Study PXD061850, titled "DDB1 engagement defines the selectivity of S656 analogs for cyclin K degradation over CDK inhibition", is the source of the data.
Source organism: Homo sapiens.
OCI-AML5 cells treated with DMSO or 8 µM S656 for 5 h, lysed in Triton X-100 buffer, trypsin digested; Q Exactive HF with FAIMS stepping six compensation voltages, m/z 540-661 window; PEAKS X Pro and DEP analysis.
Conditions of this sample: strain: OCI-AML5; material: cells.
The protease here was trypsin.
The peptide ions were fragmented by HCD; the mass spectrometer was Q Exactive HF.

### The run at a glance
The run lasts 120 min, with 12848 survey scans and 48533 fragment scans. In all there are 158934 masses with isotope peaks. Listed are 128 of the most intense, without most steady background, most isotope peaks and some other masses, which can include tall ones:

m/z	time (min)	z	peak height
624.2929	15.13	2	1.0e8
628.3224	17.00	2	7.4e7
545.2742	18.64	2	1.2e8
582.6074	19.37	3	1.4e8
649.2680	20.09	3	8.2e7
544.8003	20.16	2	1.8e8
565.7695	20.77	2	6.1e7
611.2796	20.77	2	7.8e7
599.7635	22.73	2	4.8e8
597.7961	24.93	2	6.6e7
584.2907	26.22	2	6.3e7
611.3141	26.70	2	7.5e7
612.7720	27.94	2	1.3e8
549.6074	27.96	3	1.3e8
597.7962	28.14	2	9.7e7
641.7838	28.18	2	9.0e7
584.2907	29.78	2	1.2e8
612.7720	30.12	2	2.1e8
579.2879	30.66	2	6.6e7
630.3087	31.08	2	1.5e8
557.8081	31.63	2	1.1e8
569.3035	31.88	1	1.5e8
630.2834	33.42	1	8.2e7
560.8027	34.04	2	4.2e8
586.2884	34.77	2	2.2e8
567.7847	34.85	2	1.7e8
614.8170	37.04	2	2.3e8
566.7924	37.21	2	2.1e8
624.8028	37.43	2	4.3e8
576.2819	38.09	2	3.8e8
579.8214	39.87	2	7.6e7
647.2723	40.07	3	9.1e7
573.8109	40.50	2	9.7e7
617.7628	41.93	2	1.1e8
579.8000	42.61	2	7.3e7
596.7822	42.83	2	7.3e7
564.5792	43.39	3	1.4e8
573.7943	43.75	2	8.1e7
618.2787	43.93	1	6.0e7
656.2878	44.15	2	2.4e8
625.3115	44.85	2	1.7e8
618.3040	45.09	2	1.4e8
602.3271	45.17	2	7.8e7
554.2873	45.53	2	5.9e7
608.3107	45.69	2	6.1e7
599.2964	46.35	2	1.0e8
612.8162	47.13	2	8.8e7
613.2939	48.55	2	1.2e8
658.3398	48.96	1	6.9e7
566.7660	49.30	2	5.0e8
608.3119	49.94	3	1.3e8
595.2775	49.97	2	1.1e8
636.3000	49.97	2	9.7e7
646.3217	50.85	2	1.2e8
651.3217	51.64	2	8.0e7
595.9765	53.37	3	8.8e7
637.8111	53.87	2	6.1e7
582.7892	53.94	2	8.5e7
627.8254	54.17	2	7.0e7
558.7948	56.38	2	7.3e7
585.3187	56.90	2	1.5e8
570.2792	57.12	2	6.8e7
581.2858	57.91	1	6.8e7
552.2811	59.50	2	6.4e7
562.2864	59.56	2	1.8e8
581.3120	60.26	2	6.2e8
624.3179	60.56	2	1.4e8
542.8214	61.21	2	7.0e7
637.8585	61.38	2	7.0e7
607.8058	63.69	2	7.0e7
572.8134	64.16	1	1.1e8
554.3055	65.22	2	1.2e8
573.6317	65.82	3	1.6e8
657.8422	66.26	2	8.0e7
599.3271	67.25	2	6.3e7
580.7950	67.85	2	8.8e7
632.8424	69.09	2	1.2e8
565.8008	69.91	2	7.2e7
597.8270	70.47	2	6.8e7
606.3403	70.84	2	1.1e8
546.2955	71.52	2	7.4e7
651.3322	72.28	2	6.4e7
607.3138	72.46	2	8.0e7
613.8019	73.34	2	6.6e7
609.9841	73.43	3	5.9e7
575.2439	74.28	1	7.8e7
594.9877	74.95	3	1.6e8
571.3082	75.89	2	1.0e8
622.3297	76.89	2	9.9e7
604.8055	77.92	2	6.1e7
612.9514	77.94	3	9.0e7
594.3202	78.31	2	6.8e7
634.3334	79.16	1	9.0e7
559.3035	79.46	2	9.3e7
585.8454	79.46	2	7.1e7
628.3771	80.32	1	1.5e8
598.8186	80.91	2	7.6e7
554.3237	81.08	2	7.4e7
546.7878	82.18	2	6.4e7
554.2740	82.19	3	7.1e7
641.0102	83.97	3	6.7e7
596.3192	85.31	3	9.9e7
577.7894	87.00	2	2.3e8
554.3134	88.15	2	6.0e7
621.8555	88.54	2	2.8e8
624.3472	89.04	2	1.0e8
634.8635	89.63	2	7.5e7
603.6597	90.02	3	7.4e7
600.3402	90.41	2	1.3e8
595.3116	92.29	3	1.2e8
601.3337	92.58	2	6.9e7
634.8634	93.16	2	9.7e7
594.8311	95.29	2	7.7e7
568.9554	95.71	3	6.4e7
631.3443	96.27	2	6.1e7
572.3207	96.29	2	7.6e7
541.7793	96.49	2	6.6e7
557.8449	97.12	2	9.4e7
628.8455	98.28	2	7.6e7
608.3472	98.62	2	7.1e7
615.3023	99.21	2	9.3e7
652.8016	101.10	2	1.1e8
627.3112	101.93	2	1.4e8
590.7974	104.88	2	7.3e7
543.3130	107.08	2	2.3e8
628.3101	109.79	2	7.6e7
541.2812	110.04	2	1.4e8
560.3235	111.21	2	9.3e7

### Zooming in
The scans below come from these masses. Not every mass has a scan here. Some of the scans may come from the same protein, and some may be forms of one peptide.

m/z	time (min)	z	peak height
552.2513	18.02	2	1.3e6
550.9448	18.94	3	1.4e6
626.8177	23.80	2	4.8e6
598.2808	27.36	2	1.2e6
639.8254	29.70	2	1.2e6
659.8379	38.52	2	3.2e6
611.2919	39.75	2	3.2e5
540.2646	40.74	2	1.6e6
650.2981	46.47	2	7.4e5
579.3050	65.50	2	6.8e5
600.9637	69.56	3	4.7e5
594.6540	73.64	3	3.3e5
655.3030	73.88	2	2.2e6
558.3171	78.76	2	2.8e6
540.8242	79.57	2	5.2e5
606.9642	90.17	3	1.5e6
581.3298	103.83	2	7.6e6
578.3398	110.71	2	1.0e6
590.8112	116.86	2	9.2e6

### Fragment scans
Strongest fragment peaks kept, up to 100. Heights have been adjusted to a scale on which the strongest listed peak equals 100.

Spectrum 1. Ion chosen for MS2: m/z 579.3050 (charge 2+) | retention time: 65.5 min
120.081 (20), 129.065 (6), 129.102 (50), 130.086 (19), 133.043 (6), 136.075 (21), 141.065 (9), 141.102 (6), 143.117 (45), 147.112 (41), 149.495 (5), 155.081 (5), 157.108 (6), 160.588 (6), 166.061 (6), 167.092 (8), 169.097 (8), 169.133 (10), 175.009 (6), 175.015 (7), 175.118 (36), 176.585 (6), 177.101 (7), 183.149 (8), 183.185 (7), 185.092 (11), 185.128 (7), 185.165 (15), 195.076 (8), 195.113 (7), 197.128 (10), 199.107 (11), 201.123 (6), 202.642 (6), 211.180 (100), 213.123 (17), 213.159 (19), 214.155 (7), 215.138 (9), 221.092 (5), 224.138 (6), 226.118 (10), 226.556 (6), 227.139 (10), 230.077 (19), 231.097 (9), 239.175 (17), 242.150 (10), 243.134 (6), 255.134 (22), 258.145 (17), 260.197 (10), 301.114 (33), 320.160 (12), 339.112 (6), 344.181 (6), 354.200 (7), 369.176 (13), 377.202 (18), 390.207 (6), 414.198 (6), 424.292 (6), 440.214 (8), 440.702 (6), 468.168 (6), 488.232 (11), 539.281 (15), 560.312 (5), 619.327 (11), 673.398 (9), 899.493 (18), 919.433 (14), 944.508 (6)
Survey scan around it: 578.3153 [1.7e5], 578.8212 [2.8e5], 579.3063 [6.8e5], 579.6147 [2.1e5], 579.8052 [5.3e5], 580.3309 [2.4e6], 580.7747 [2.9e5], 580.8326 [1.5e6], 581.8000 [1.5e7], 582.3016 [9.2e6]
Putative IDs:
* [Delta:H(2)C(2)]-VLDNAIETEK [fairly confident]
Source protein: Spectrin beta chain, non-erythrocytic 1 (SPTBN1, Q01082)
Marked peaks: y1-H2O 129.102; y1-NH3 130.086; y1 147.112; a2 211.180; b2 239.175; y2-H2O 258.145; internal DNA 301.114; internal IET 344.181; b3 354.200; y3 377.202; internal LDNA 414.198; y4-H2O 488.232; b5 539.281; y5 619.327; y8 919.433

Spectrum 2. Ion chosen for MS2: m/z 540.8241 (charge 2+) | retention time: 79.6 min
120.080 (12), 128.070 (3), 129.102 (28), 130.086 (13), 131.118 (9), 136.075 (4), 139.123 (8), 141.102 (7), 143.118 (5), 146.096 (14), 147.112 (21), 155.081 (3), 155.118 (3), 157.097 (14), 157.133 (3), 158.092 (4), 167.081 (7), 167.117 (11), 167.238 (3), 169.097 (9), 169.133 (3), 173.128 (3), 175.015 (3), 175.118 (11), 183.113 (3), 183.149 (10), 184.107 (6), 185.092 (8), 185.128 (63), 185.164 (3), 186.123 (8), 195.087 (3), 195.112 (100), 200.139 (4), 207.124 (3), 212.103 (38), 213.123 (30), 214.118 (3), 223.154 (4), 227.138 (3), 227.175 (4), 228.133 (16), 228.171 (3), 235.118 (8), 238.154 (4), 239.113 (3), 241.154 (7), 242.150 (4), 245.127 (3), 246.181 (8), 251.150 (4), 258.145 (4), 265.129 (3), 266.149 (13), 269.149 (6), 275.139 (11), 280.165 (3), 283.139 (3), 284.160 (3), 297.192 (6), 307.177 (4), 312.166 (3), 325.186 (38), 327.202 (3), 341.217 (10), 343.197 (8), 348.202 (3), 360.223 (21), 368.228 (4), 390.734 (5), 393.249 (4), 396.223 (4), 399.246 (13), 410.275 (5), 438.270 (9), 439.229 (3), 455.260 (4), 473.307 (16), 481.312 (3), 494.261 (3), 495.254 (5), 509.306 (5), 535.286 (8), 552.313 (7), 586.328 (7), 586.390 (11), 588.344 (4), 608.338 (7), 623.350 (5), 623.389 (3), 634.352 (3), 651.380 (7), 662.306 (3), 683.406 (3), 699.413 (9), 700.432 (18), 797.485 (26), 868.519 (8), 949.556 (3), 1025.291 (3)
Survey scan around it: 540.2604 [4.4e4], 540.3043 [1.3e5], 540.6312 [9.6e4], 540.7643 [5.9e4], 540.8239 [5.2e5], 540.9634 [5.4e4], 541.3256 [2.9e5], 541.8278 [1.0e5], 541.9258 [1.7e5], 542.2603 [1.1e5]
Putative IDs:
* [Delta:H(2)C(2)]-VSAPNLLNVK [fairly confident]
Source protein: Ribosome quality control complex subunit NEMF (NEMF, O60524)
Marked peaks: y1-H2O 129.102; y1-NH3 130.086; internal AP-CO 141.102; y1 147.112; internal AP 169.097; internal PN-CO 184.107; a2 185.128; internal NV-CO 186.123; b2-H2O 195.112; internal NL-CO 200.139; internal PN 212.103; b2 213.123; internal NV 214.118; internal LL 227.175; internal NL 228.133; y2-H2O 228.171; y2 246.181; b3-H2O 266.149; internal APN 283.139; b3 284.160; internal PNL 325.186; internal LNV 327.202; internal NLL 341.217; y3-NH3 343.197; y3 360.223; y7-NH3++ 390.734; internal APNL 396.223; y7++ 399.246; internal PNLL 438.270; internal NLLN 455.260; y4 473.307; b5 495.254; internal PNLLN 552.313; y5 586.390; b6 608.338; internal PNLLNV 651.380; y6-NH3 683.406; y6 700.432; y7 797.485; y8 868.519

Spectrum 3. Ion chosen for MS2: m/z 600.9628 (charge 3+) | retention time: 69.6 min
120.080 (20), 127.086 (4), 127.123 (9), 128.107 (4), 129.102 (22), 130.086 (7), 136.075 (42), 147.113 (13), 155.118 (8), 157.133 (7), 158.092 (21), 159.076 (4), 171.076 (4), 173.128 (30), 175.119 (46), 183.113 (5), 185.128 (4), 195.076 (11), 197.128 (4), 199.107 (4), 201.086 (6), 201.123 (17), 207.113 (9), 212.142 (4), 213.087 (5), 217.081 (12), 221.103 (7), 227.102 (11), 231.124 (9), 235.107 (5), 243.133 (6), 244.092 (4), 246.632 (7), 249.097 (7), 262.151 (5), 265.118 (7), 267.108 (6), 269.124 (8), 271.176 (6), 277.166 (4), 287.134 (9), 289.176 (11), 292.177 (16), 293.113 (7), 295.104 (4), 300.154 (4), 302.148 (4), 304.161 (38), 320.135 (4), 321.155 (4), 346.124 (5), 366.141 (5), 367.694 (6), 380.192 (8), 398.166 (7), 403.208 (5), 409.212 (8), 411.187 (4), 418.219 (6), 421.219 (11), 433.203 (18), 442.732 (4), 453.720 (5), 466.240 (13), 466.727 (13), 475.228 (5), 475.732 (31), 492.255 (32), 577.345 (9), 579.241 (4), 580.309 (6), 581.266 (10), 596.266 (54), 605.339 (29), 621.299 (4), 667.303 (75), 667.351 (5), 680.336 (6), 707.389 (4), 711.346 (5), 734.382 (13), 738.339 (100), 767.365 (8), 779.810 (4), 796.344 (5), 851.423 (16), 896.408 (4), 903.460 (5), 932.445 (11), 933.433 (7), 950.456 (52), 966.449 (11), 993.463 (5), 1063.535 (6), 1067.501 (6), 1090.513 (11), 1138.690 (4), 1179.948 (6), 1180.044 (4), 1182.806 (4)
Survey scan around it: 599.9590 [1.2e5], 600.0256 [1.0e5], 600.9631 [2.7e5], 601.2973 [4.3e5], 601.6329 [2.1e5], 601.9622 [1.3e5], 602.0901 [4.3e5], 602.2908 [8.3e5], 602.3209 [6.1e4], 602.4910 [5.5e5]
Putative IDs:
* [Delta:H(2)C(2)]-KHEAIETDIAAYEER [fairly confident]
Source protein: Spectrin beta chain, non-erythrocytic 1 (SPTBN1, Q01082)
Marked peaks: a1 127.123; Y immonium 136.075; b1 155.118; internal AI-CO 157.133; y1-NH3 158.092; y1 175.119; internal AI 185.128; internal EA 201.086; internal AY-CO 207.113; internal TD 217.081; internal AY 235.107; internal IE 243.133; b4++ 246.632; internal HE-H2O 249.097; internal YE-CO 265.118; internal HE 267.108; y2-NH3 287.134; b2 292.177; internal YE 293.113; internal DIA 300.154; y2 304.161; internal ETD 346.124; b6++ 367.694; b3-H2O 403.208; b7-H2O++ 409.212; b7++ 418.219; b3 421.219; y3 433.203; b8-H2O++ 466.727; b4-NH3 475.228; b8++ 475.732; b4 492.255; a5 577.345; y4-NH3 579.241; y4 596.266; b5 605.339; y5 667.303; b6 734.382; y6 738.339; y7 851.423; b8-H2O 932.445; b8-NH3 933.433; b8 950.456; y8 966.449; b9 1063.535; y9 1067.501

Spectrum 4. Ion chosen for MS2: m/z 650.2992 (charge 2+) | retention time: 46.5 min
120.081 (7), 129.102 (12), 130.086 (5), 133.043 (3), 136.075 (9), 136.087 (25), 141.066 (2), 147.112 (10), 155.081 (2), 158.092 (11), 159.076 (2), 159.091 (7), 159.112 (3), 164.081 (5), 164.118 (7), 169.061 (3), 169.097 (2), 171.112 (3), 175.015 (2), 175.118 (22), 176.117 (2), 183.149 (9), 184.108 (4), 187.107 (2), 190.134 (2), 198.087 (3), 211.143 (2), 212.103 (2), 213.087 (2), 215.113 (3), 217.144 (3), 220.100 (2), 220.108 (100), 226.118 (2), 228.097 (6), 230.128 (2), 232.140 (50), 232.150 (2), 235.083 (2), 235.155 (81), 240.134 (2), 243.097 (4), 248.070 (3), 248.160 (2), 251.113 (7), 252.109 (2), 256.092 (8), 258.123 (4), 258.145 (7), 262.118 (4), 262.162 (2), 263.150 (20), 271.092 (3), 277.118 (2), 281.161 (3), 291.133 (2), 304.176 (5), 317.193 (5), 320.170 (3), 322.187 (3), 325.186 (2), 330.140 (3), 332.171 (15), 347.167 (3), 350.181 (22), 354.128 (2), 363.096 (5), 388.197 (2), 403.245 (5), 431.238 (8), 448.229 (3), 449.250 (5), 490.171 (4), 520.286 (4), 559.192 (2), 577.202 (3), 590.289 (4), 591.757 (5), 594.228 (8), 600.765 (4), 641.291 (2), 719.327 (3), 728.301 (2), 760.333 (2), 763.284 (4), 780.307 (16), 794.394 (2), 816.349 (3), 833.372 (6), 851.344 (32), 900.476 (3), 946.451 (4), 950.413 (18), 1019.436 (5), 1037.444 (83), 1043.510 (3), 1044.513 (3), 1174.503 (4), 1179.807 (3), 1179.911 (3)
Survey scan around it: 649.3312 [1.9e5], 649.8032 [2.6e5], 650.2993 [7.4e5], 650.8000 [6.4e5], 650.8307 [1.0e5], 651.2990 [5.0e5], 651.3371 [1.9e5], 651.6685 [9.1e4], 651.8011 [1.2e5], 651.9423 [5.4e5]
Putative IDs:
* [Delta:H(2)C(2)]-VHSVAWSC[Carbamidomethyl]DGR [fairly confident]
Source protein: THO complex subunit 3 (THOC3, Q96J01)
Marked peaks: C(cam) immonium 133.043; y1-NH3 158.092; W immonium 159.091; internal SV-CO 159.112; internal SV-H2O 169.097; internal VA 171.112; y1 175.118; internal SV 187.107; y2-NH3 215.113; internal AW-CO 230.128; y2 232.140; a2 235.155; internal SVA-H2O 240.134; internal SC[Carbamidomethyl] 248.070; internal AW 258.123; internal SVA 258.145; b2 263.150; a3 322.187; y3-NH3 330.140; b3-H2O 332.171; y3 347.167; b3 350.181; internal SC[Carbamidomethyl]D 363.096; b7-H2O++ 388.197; b4-H2O 431.238; b4 449.250; y4-NH3 490.171; b5 520.286; y5-NH3 577.202; y5 594.228; parent-H2O++ 641.291; y6-NH3 763.284; y6 780.307; y7 851.344; y8 950.413; y9-H2O 1019.436; y9 1037.444; y10 1174.503

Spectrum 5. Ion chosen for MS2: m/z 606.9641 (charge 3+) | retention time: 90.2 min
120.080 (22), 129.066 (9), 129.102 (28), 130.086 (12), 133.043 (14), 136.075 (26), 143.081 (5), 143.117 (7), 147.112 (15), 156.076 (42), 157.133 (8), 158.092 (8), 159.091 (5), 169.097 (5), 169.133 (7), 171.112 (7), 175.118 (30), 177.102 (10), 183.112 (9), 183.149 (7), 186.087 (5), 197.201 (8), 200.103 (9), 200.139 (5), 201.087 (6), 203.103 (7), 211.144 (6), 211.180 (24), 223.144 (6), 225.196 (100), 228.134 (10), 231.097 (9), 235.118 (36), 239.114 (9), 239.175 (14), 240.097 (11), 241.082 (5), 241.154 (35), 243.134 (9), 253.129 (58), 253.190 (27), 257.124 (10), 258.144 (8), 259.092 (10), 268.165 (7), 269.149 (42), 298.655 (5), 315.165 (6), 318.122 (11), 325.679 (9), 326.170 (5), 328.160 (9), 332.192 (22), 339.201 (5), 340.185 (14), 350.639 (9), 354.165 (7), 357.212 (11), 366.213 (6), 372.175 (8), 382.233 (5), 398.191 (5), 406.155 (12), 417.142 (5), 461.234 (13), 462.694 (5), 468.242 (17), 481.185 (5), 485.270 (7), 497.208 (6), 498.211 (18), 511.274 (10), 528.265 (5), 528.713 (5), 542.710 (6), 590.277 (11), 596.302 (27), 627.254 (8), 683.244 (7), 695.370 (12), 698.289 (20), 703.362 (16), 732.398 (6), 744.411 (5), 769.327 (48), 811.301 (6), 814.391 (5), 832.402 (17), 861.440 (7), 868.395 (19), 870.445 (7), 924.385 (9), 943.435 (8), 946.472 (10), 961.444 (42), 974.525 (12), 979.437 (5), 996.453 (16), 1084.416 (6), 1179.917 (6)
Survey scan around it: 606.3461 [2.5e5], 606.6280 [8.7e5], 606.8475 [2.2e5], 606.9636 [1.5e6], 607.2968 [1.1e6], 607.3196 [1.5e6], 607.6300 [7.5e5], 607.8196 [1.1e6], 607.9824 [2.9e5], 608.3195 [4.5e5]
Putative IDs:
* [Delta:H(2)C(2)]-ELAQQVQQVAAEYC[Carbamidomethyl]R [fairly confident]
Source protein: Probable ATP-dependent RNA helicase DDX5 (DDX5, P17844)
Marked peaks: C(cam) immonium 133.043; Y immonium 136.075; y1-NH3 158.092; y1 175.118; a2 241.154; b2 269.149; y2-NH3 318.122; internal AQQ 328.160; b3 340.185; b4 468.242; y3-NH3 481.185; y3 498.211; b5 596.302; y4 627.254; b6 695.370; y5 698.289; y6 769.327; y7 868.395; y8 996.453

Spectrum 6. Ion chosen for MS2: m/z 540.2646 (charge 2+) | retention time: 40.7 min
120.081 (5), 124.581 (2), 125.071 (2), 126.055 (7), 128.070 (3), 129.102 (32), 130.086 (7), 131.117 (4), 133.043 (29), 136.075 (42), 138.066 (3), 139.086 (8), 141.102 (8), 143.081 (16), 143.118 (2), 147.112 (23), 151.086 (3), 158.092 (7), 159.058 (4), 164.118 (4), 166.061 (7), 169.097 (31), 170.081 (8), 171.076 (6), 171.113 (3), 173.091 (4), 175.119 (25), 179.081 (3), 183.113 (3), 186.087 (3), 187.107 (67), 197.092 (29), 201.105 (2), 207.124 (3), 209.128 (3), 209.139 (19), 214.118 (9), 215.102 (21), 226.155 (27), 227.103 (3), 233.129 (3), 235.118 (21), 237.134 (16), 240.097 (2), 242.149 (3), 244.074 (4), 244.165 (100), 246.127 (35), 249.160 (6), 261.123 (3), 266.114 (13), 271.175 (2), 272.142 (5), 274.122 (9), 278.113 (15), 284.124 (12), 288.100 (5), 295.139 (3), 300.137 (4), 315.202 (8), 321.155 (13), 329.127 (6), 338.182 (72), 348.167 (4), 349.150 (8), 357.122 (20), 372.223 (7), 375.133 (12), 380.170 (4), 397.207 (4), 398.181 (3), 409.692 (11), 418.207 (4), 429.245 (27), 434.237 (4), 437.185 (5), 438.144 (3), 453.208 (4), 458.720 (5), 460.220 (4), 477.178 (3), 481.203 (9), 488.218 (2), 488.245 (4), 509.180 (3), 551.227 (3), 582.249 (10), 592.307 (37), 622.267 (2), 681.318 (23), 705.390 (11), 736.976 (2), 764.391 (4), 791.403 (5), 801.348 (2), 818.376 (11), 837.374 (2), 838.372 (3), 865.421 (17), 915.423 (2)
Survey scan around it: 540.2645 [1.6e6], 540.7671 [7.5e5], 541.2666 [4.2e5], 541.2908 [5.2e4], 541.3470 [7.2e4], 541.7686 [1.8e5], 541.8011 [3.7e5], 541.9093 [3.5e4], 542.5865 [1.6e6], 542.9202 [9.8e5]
Putative IDs:
* [Delta:H(2)C(2)]-STC[Carbamidomethyl]IYGGAPK [fairly confident]
Source protein: Probable ATP-dependent RNA helicase DDX5 (DDX5, P17844) (or a close relative)
Marked peaks: y1-H2O 129.102; y1-NH3 130.086; C(cam) immonium 133.043; Y immonium 136.075; y1 147.112; internal GGA 186.087; a2 187.107; b2-H2O 197.092; b2 215.102; y2-H2O 226.155; y2 244.165; internal YGG 278.113; y3 315.202; internal YGGA 349.150; b3-H2O 357.122; y4 372.223; b3 375.133; y5 429.245; internal C[Carbamidomethyl]IY 437.185; a4 460.220; b4 488.218; y6 592.307; y7 705.390; y8 865.421

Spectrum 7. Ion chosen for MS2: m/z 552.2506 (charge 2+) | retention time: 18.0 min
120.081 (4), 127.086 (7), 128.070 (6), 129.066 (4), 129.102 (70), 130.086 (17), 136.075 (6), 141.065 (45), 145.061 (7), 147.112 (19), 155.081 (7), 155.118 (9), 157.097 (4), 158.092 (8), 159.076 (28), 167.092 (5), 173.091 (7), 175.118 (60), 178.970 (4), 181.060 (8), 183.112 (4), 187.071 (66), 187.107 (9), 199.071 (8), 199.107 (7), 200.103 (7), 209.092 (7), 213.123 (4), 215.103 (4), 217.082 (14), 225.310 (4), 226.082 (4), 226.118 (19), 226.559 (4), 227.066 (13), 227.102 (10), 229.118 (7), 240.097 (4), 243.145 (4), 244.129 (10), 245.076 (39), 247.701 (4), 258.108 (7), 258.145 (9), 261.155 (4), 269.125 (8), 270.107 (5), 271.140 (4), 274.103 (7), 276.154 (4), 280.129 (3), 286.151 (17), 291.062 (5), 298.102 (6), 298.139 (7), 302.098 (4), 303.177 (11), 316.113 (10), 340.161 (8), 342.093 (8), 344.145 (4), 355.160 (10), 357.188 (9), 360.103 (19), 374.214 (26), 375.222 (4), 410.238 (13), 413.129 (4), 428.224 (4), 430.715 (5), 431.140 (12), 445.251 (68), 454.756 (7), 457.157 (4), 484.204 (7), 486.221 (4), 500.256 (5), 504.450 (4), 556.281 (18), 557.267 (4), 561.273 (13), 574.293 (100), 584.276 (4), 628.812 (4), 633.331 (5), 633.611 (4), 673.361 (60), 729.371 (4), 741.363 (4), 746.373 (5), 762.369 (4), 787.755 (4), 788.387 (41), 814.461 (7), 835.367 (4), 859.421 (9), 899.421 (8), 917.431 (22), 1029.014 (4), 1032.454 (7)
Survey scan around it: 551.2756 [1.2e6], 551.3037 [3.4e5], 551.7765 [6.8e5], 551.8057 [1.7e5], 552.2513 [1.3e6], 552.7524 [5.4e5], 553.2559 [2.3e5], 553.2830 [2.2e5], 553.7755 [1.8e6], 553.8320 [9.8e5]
Putative IDs:
* ADEDVEAAQR [confident]
Source protein: Differentially expressed in FDCP 6 homolog (DEF6, Q9H4E7)
Marked peaks: y1-NH3 158.092; a2 159.076; y1 175.118; b2 187.071; internal DV-CO 187.107; internal AQ 200.103; internal DV 215.103; internal DE-CO 217.082; internal DE-H2O 227.066; internal VE 229.118; internal DE 245.076; internal AAQ 271.140; y2-NH3 286.151; b3-H2O 298.102; y2 303.177; b3 316.113; internal DED-H2O 342.093; internal EDV 344.145; y3-NH3 357.188; internal DED 360.103; y3 374.214; b4-H2O 413.129; y4-NH3 428.224; b4 431.140; y4 445.251; y5-H2O 556.281; y5-NH3 557.267; y5 574.293; y6 673.361; y7 788.387; y8-H2O 899.421; y8 917.431; y9 1032.454

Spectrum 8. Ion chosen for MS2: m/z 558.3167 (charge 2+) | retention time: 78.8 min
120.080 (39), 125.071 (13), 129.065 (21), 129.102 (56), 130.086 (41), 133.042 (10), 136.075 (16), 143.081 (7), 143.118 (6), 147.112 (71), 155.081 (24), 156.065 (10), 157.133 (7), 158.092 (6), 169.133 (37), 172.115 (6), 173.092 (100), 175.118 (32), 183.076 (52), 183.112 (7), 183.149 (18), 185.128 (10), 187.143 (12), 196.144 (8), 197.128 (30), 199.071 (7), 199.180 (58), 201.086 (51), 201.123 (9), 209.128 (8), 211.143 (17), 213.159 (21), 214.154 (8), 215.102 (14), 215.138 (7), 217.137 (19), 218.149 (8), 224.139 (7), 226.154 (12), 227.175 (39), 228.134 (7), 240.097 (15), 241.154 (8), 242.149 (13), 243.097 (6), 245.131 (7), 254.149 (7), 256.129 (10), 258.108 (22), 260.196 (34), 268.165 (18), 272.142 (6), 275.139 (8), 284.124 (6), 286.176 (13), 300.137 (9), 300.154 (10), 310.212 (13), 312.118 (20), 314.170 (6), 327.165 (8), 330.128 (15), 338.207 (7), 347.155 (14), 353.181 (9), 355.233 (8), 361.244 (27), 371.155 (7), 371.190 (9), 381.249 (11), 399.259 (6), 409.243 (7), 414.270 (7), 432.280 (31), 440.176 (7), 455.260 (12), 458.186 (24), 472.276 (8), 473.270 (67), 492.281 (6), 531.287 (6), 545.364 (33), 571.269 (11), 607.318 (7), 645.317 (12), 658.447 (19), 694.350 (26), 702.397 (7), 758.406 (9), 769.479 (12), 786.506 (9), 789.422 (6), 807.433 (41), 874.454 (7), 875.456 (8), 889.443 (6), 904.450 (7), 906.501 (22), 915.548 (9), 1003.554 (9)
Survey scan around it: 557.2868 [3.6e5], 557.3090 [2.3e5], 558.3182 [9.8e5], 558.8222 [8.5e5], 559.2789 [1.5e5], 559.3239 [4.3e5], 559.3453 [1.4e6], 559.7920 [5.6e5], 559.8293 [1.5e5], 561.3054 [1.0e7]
Putative IDs:
* [Delta:H(2)C(2)]-SSEQILATLK [fairly confident]
Source protein: Pre-mRNA-processing factor 19 (PRPF19, Q9UMS4)
Marked peaks: y1-H2O 129.102; y1-NH3 130.086; y1 147.112; a2 173.092; b2-H2O 183.076; b2 201.086; y2 260.196; internal LAT-H2O 268.165; internal LAT 286.176; b3-H2O 312.118; b3 330.128; internal EQI-H2O 353.181; internal QIL 355.233; y3 361.244; internal EQI 371.190; internal ILAT 399.259; y4-H2O 414.270; y4 432.280; b4-H2O 440.176; b4 458.186; y5 545.364; b5 571.269; y6 658.447; y7-NH3 769.479; y7 786.506; y8 915.548

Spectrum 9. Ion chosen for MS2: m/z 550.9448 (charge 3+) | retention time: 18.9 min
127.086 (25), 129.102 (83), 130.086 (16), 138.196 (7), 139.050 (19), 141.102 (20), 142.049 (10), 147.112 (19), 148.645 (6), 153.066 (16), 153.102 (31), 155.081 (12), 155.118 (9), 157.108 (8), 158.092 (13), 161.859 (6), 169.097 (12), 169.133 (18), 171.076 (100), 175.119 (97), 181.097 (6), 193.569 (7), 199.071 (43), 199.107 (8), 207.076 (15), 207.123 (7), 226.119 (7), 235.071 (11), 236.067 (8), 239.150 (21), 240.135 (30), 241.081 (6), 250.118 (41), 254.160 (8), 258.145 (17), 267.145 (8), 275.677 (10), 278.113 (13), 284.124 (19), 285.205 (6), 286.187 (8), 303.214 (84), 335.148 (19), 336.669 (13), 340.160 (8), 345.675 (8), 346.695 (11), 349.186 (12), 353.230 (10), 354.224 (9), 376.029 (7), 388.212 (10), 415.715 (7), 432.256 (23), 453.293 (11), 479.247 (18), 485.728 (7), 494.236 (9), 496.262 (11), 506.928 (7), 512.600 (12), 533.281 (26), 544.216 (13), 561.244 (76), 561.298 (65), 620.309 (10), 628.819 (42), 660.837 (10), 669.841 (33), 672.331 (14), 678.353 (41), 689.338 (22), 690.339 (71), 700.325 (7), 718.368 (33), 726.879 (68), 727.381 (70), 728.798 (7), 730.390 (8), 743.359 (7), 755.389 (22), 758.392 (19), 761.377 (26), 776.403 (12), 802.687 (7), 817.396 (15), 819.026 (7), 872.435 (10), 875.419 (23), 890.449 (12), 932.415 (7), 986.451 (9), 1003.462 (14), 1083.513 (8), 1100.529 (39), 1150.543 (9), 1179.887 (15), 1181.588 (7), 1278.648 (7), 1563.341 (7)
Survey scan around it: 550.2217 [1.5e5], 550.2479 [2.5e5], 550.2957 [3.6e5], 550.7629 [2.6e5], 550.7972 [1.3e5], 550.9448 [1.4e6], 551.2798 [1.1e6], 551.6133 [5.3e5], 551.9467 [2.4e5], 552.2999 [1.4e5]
Putative IDs:
* [Delta:H(2)C(2)]-DGPVRPQNAEEEKR [fairly confident]
Source protein: Zinc transporter SLC39A7 (SLC39A7, Q92504)
Marked peaks: internal GP-CO 127.086; b1 142.049; internal GP 155.081; y1-H2O 157.108; y1-NH3 158.092; a2 171.076; y1 175.119; b2 199.071; internal PQ 226.119; internal EK-H2O 240.135; internal RP 254.160; internal EK 258.145; b5-H2O++ 267.145; b3-H2O 278.113; y2-H2O 285.205; y2-NH3 286.187; y2 303.214; y5-H2O++ 336.669; internal PQN 340.160; y5++ 345.675; internal PVR 353.230; y3 432.256; internal RPQN 496.262; b5-H2O 533.281; y4 561.298; y10-NH3++ 620.309; y10++ 628.819; y11-NH3++ 669.841; y5-H2O 672.331; y11++ 678.353; y5 690.339; y12-NH3++ 718.368; y12++ 726.879; y12++ M+1 727.381; y6-H2O 743.359; y13++ 755.389; b7-H2O 758.392; y6 761.377; b7 776.403; b8-H2O 872.435; y7 875.419; b8 890.449; y8-NH3 986.451; y9-NH3 1083.513; y9 1100.529

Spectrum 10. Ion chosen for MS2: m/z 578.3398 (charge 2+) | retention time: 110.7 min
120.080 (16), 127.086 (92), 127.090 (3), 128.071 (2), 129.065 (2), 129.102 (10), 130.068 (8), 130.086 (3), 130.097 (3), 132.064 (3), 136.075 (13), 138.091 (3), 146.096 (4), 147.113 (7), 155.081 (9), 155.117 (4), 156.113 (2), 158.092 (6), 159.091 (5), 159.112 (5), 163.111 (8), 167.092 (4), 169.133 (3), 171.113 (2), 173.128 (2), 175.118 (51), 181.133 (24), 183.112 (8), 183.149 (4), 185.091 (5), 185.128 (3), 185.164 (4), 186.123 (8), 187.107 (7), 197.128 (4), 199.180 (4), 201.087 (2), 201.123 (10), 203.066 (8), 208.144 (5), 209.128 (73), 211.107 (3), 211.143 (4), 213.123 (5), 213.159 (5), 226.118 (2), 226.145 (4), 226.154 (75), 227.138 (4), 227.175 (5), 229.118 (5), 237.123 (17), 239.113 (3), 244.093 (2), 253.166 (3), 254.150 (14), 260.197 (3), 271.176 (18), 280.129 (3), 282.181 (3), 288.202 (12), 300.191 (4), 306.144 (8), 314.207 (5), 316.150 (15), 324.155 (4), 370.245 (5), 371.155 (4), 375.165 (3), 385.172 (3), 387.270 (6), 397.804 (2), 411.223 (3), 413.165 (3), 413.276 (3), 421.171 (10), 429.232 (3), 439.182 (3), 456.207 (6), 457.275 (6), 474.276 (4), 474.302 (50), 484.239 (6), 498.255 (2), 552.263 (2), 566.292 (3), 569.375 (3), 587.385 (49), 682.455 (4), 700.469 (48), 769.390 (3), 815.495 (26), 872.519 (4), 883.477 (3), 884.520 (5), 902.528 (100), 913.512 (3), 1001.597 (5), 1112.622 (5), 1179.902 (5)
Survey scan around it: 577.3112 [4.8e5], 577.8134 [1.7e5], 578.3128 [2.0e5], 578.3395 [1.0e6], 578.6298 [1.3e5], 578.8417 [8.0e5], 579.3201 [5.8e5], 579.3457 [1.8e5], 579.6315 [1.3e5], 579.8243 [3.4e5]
Putative IDs:
* [Delta:H(2)C(2)]-QVSDLISVLR [fairly confident]
Source protein: Probable ATP-dependent RNA helicase DDX5 (DDX5, P17844)
Marked peaks: a1 127.086; b1 155.081; y1-NH3 158.092; internal VS-CO 159.112; internal IS-CO 173.128; y1 175.118; internal IS-H2O 183.112; internal VL-CO 185.164; internal VS 187.107; internal LI-CO 199.180; internal IS 201.123; internal SD 203.066; internal VL 213.159; a2 226.154; internal LI 227.175; internal DL 229.118; b2-NH3 237.123; b2 254.150; y2-NH3 271.176; internal ISV-H2O 282.181; y2 288.202; internal ISV 300.191; internal LIS 314.207; internal SDL 316.150; b3-NH3 324.155; y3-NH3 370.245; y3 387.270; internal LISV 413.276; internal SDLI 429.232; b4-NH3 439.182; b4 456.207; y4-NH3 457.275; y4 474.302; b5-NH3 552.263; y5-H2O 569.375; y5 587.385; y6-H2O 682.455; y6 700.469; y7 815.495; y8-H2O 884.520; y8 902.528; y9 1001.597

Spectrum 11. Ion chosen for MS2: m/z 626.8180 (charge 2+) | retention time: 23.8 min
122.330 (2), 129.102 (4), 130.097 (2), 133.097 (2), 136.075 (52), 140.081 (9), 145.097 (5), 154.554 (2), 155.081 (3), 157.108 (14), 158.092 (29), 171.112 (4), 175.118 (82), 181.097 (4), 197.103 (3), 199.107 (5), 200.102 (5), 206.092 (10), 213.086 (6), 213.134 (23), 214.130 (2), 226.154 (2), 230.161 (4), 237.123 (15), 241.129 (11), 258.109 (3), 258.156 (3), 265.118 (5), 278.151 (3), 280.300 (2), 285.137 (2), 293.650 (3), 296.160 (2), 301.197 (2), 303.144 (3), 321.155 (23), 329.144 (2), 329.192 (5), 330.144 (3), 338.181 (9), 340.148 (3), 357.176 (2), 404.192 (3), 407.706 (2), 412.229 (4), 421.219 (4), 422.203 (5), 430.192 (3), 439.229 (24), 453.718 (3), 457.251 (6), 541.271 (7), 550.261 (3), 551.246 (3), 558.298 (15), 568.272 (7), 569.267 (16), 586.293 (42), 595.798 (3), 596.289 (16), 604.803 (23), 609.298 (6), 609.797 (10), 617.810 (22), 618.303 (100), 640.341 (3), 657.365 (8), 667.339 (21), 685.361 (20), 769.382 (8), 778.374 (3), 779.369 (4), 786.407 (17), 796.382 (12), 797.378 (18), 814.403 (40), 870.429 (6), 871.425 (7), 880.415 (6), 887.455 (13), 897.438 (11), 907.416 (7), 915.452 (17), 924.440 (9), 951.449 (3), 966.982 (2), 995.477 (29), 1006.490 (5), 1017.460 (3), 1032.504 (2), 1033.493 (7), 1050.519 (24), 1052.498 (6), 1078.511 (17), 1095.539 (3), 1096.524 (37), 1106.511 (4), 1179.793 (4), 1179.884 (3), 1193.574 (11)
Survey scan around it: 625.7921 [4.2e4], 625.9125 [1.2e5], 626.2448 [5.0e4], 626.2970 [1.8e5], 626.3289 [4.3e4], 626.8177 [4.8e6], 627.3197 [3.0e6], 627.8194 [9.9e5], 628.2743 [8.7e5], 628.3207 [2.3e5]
Putative IDs:
* RTAQEVETYR [confident]
Source protein: Probable ATP-dependent RNA helicase DDX5 (DDX5, P17844)
Marked peaks: Y immonium 136.075; y1-H2O 157.108; y1-NH3 158.092; y1 175.118; internal AQ 200.102; a2 230.161; internal TY-CO 237.123; b2-NH3 241.129; internal QE 258.109; b2 258.156; internal TY 265.118; b5-NH3++ 285.137; b5++ 293.650; a3 301.197; y2-NH3 321.155; internal AQE 329.144; b3 329.192; y2 338.181; internal QEV 357.176; b7++ 407.706; y3-H2O 421.219; y3-NH3 422.203; internal TAQE 430.192; y3 439.229; y7-H2O++ 453.718; b4 457.251; y4-H2O 550.261; y4-NH3 551.246; a5 558.298; y4 568.272; b5-NH3 569.267; b5 586.293; parent-H2O++ 617.810; parent-NH3++ 618.303; a6 657.365; y5 667.339; b6 685.361; y6-H2O 778.374; a7 786.407; y6 796.382; b7-NH3 797.378; b7 814.403; a8 887.455; b8-H2O 897.438; y7-NH3 907.416; b8 915.452; y7 924.440; y8 995.477; a9 1050.519; b9 1078.511; y9 1096.524

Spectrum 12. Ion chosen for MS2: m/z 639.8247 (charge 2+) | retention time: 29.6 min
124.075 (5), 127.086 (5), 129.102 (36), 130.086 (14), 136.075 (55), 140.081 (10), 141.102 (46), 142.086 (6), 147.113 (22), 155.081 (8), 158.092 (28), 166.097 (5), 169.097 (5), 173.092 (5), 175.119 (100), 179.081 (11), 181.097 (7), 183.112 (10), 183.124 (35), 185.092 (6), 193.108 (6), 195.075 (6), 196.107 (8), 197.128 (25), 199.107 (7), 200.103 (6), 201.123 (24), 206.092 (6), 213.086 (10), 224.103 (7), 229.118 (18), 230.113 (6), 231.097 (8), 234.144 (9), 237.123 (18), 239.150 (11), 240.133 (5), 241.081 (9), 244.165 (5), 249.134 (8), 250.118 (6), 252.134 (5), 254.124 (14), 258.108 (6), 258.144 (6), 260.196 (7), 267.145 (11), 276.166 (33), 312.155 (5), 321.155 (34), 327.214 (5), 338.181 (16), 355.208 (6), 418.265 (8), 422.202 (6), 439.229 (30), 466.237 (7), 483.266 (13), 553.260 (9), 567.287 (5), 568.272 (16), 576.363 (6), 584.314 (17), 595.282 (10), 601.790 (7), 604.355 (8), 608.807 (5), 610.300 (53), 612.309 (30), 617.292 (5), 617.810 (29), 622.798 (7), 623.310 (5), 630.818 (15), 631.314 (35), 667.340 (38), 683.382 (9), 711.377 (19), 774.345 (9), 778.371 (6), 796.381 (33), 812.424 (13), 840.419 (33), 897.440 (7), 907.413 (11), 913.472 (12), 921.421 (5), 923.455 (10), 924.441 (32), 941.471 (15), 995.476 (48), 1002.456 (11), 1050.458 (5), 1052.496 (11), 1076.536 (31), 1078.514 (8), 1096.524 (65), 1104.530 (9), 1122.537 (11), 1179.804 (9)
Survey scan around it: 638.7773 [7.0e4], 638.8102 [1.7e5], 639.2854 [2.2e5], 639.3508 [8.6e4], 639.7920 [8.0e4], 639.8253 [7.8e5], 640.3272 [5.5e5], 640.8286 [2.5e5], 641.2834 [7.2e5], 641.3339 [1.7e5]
Compared with scan 11, the neutral mass is about 26.01 Da heavier. Shared peaks include scan 11's y2, y3, y4, y5, y6, y7, y8 and y9. Shifted by that mass: that scan's b3 to 355.208, b4 to 483.266, b5 to 612.309, b6 to 711.377, b7 to 840.419.
Putative IDs:
* [Delta:H(2)C(2)]-RTAQEVETYR [fairly confident]
Source protein: Probable ATP-dependent RNA helicase DDX5 (DDX5, P17844)
Marked peaks: Y immonium 136.075; internal TA-H2O 155.081; y1-NH3 158.092; internal TA 173.092; y1 175.119; b1 183.124; internal AQ 200.103; internal EV-CO 201.123; internal ET-H2O 213.086; internal EV 229.118; internal QE-CO 230.113; internal ET 231.097; internal QE 258.108; b2-NH3 267.145; y2-NH3 321.155; a3 327.214; y2 338.181; b3 355.208; y3-NH3 422.202; y3 439.229; b4-NH3 466.237; b4 483.266; y4 568.272; a5 584.314; b5-NH3 595.282; b5 612.309; parent-H2O++ 630.818; parent-NH3++ 631.314; y5 667.340; a6 683.382; b6 711.377; y6-H2O 778.371; y6 796.381; a7 812.424; b7 840.419; y7-NH3 907.413; a8 913.472; b8-H2O 923.455; y7 924.441; b8 941.471; y8 995.476; a9 1076.536; y9-H2O 1078.514; y9 1096.524; b9 1104.530

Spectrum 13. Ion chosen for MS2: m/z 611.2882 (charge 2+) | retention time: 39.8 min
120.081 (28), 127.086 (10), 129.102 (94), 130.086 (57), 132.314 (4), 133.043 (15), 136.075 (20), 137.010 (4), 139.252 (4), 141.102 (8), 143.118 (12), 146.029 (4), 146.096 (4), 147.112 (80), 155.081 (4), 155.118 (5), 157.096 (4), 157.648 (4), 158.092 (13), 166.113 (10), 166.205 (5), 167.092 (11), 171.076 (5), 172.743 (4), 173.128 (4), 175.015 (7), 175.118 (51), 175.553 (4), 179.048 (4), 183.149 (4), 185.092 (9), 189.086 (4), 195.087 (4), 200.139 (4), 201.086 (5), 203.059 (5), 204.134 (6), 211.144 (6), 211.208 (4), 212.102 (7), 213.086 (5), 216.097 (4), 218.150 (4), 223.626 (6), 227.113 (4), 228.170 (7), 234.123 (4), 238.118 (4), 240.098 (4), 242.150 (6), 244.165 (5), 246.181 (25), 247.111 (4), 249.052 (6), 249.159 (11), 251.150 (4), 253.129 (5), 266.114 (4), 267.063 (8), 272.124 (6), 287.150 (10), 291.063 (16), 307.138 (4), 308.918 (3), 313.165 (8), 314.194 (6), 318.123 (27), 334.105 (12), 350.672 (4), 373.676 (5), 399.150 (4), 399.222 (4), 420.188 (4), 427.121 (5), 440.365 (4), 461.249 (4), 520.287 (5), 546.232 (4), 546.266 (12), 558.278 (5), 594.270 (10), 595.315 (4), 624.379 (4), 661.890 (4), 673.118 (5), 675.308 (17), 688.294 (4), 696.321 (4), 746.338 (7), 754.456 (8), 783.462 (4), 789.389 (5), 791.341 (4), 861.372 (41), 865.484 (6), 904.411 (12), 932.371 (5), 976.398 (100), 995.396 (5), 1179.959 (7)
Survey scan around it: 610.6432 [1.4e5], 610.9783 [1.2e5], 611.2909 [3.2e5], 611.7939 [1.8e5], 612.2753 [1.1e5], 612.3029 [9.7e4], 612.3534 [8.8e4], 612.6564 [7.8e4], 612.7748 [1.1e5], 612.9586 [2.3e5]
Putative IDs:
* [Delta:H(2)C(2)]-FRTDEADDVK [leaning]
Source protein: Ribosome quality control complex subunit NEMF (NEMF, O60524), if the peptide is right
Marked peaks: F immonium 120.081; y1-H2O 129.102; y1-NH3 130.086; a1 146.096; y1 147.112; y2-H2O 228.170; y2 246.181; b2-NH3 313.165; b6++ 373.676; b4 546.266; b5 675.308; b6 746.338; y7 791.341; b7 861.372; b8 976.398

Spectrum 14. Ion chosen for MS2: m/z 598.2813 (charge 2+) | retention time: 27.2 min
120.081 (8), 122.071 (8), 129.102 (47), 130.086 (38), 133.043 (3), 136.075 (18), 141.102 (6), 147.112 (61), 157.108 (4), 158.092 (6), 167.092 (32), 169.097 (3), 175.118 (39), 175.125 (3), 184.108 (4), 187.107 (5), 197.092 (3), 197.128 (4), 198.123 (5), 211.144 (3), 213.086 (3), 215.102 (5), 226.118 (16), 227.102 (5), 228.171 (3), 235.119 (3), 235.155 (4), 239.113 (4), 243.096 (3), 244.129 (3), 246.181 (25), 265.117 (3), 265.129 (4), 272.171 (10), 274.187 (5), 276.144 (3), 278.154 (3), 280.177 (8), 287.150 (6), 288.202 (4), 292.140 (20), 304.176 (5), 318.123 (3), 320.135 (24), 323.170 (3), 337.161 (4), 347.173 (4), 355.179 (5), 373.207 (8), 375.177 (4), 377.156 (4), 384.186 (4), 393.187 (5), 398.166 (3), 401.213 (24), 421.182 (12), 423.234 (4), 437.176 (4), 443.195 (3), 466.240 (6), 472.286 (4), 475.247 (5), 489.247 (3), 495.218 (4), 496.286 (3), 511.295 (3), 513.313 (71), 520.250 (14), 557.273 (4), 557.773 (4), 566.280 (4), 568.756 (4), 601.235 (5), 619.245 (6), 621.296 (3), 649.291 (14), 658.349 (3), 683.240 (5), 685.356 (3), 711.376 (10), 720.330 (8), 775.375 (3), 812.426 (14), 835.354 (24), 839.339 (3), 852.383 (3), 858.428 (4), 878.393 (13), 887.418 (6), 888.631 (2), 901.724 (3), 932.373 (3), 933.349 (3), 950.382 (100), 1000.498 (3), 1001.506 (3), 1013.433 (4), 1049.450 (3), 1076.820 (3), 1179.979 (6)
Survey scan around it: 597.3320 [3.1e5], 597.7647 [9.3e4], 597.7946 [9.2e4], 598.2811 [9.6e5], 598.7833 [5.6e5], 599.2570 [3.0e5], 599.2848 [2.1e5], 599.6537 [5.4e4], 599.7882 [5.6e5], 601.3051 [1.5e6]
Putative IDs:
* FRTDEADDVK [confident]
Source protein: Ribosome quality control complex subunit NEMF (NEMF, O60524)
Marked peaks: F immonium 120.081; y1-H2O 129.102; y1-NH3 130.086; y1 147.112; y2-H2O 228.171; y2 246.181; b2-NH3 287.150; b2 304.176; b4 520.250; a5 621.296; b5 649.291; b6 720.330; b7 835.354; b8-H2O 932.373; b8-NH3 933.349; b8 950.382; b9 1049.450

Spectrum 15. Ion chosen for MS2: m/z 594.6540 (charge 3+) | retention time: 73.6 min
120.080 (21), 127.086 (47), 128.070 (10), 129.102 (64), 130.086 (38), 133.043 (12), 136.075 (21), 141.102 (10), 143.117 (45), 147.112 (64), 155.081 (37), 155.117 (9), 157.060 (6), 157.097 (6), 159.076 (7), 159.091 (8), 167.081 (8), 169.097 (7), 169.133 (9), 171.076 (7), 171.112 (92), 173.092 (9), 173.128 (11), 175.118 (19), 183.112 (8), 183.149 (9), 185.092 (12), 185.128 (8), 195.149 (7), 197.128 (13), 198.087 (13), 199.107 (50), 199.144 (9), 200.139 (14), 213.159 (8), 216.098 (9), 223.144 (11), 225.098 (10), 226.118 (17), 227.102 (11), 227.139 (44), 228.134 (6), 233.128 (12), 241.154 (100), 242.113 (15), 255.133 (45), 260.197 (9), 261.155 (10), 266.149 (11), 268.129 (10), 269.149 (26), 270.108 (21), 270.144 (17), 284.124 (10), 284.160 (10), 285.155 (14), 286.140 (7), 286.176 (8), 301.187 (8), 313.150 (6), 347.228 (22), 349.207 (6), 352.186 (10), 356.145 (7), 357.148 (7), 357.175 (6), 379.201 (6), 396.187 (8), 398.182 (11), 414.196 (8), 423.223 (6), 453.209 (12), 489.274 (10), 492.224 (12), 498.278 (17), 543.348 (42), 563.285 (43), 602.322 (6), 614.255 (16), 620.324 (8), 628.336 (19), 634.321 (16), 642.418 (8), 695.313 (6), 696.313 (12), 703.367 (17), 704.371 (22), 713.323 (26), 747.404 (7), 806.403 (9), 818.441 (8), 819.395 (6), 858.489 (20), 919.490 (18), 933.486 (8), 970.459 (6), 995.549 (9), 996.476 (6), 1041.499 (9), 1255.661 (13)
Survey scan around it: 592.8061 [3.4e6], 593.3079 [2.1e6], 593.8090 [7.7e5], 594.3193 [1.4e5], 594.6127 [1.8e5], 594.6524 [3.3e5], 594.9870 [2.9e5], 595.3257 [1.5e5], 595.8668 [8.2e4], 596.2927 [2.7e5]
Putative IDs:
* [Delta:H(2)C(2)]-TAASGIPYHSEVPVSLK [fairly confident]
Source protein: Spectrin beta chain, non-erythrocytic 1 (SPTBN1, Q01082)
Marked peaks: b1 128.070; y1-H2O 129.102; y1-NH3 130.086; Y immonium 136.075; y1 147.112; a2 171.112; internal ASG-H2O 198.087; b2 199.107; internal ASG 216.098; y2 260.197; internal PVS-H2O 266.149; b3 270.144; internal PVS 284.160; y3 347.228; b4 357.175; b5-H2O 396.187; internal PYH 398.182; b5 414.196; internal HSEV 453.209; y9-H2O++ 489.274; y9++ 498.278; y5 543.348; internal PYHSE 614.255; y11++ 628.336; y6 642.418; internal PYHSEV 713.323; y8 858.489; y9 995.549; y11 1255.661

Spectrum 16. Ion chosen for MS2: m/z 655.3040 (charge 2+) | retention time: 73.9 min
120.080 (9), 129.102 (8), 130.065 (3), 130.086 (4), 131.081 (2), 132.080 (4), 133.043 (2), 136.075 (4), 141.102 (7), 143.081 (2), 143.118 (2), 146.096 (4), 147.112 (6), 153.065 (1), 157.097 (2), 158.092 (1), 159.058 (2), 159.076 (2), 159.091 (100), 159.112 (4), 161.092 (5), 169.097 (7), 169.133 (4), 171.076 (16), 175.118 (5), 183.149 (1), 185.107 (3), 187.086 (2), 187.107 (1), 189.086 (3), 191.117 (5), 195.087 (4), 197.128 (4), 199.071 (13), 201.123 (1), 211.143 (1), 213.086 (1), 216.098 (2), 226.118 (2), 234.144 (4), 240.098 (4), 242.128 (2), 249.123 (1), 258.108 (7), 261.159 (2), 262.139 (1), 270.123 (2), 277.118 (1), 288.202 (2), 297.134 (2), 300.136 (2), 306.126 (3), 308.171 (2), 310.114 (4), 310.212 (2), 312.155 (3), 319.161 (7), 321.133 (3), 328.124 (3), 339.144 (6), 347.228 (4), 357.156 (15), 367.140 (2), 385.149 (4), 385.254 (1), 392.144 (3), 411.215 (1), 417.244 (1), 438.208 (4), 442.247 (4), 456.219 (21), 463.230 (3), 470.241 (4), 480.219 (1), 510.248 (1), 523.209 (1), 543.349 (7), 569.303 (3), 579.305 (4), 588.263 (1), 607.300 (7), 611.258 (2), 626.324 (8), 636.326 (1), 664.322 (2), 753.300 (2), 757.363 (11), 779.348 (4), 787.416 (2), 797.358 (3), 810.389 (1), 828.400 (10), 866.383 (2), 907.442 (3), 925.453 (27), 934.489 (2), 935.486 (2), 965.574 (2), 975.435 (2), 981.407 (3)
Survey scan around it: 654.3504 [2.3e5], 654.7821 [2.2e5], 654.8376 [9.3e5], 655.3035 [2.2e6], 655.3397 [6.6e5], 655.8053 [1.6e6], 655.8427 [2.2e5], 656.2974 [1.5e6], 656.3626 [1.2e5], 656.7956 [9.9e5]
Putative IDs:
* [Delta:H(2)C(2)]-DGWPAMGIHGDK [fairly confident]
Source protein: Probable ATP-dependent RNA helicase DDX5 (DDX5, P17844)
Marked peaks: y1-H2O 129.102; y1-NH3 130.086; internal PA-CO 141.102; y1 147.112; W immonium 159.091; internal PA 169.097; a2 171.076; internal HG 195.087; b2 199.071; y2 262.139; internal PAM 300.136; internal GIH 308.171; internal HGD 310.114; y3 319.161; a3 357.156; b3-H2O 367.140; b3 385.149; y4-H2O 438.208; y4 456.219; y9++ 463.230; internal PAMGI 470.241; y5 569.303; internal PAMGIH 607.300; y6 626.324; y7 757.363; y8-H2O 810.389; y8 828.400; y9-H2O 907.442; y9 925.453

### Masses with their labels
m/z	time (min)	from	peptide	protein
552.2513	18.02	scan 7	ADEDVEAAQR	DEF6
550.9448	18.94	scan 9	[Delta:H(2)C(2)]-DGPVRPQNAEEEKR	SLC39A7
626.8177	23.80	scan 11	RTAQEVETYR	DDX5
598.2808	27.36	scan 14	FRTDEADDVK	NEMF
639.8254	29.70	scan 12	[Delta:H(2)C(2)]-RTAQEVETYR	DDX5
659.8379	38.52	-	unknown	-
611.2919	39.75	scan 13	[Delta:H(2)C(2)]-FRTDEADDVK (uncertain)	NEMF, if the peptide is right
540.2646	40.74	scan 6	[Delta:H(2)C(2)]-STC[Carbamidomethyl]IYGGAPK	DDX5 (or a close relative)
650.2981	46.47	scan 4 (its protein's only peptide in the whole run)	[Delta:H(2)C(2)]-VHSVAWSC[Carbamidomethyl]DGR	THOC3 (rests on one peptide)
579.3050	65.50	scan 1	[Delta:H(2)C(2)]-VLDNAIETEK	SPTBN1
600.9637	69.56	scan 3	[Delta:H(2)C(2)]-KHEAIETDIAAYEER	SPTBN1
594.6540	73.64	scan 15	[Delta:H(2)C(2)]-TAASGIPYHSEVPVSLK	SPTBN1
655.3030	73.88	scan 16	[Delta:H(2)C(2)]-DGWPAMGIHGDK	DDX5
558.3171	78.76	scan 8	[Delta:H(2)C(2)]-SSEQILATLK	PRPF19
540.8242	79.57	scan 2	[Delta:H(2)C(2)]-VSAPNLLNVK	NEMF
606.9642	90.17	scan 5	[Delta:H(2)C(2)]-ELAQQVQQVAAEYC[Carbamidomethyl]R	DDX5
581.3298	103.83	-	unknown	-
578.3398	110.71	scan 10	[Delta:H(2)C(2)]-QVSDLISVLR	DDX5
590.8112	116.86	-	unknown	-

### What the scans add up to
- Scans 1, 3 and 15: 3 peptides of Spectrin beta chain, non-erythrocytic 1 (SPTBN1, Q01082). These scans cover residues 293-302, 463-477 and 2242-2258 of its 2364 residues.
- Scans 2 and 14: 2 peptides of Ribosome quality control complex subunit NEMF (NEMF, O60524). These scans cover residues 137-146 and 1065-1074 of its 1076 residues. Scan 13 may belong here too.
- Scans 5, 6, 10, 11, 12 and 16: 5 peptides of Probable ATP-dependent RNA helicase DDX5 (DDX5, P17844). These scans cover residues 68-77, 178-192, 198-207, 364-375 and 452-461 of its 614 residues. 1 of the peptides could also come from a close relative.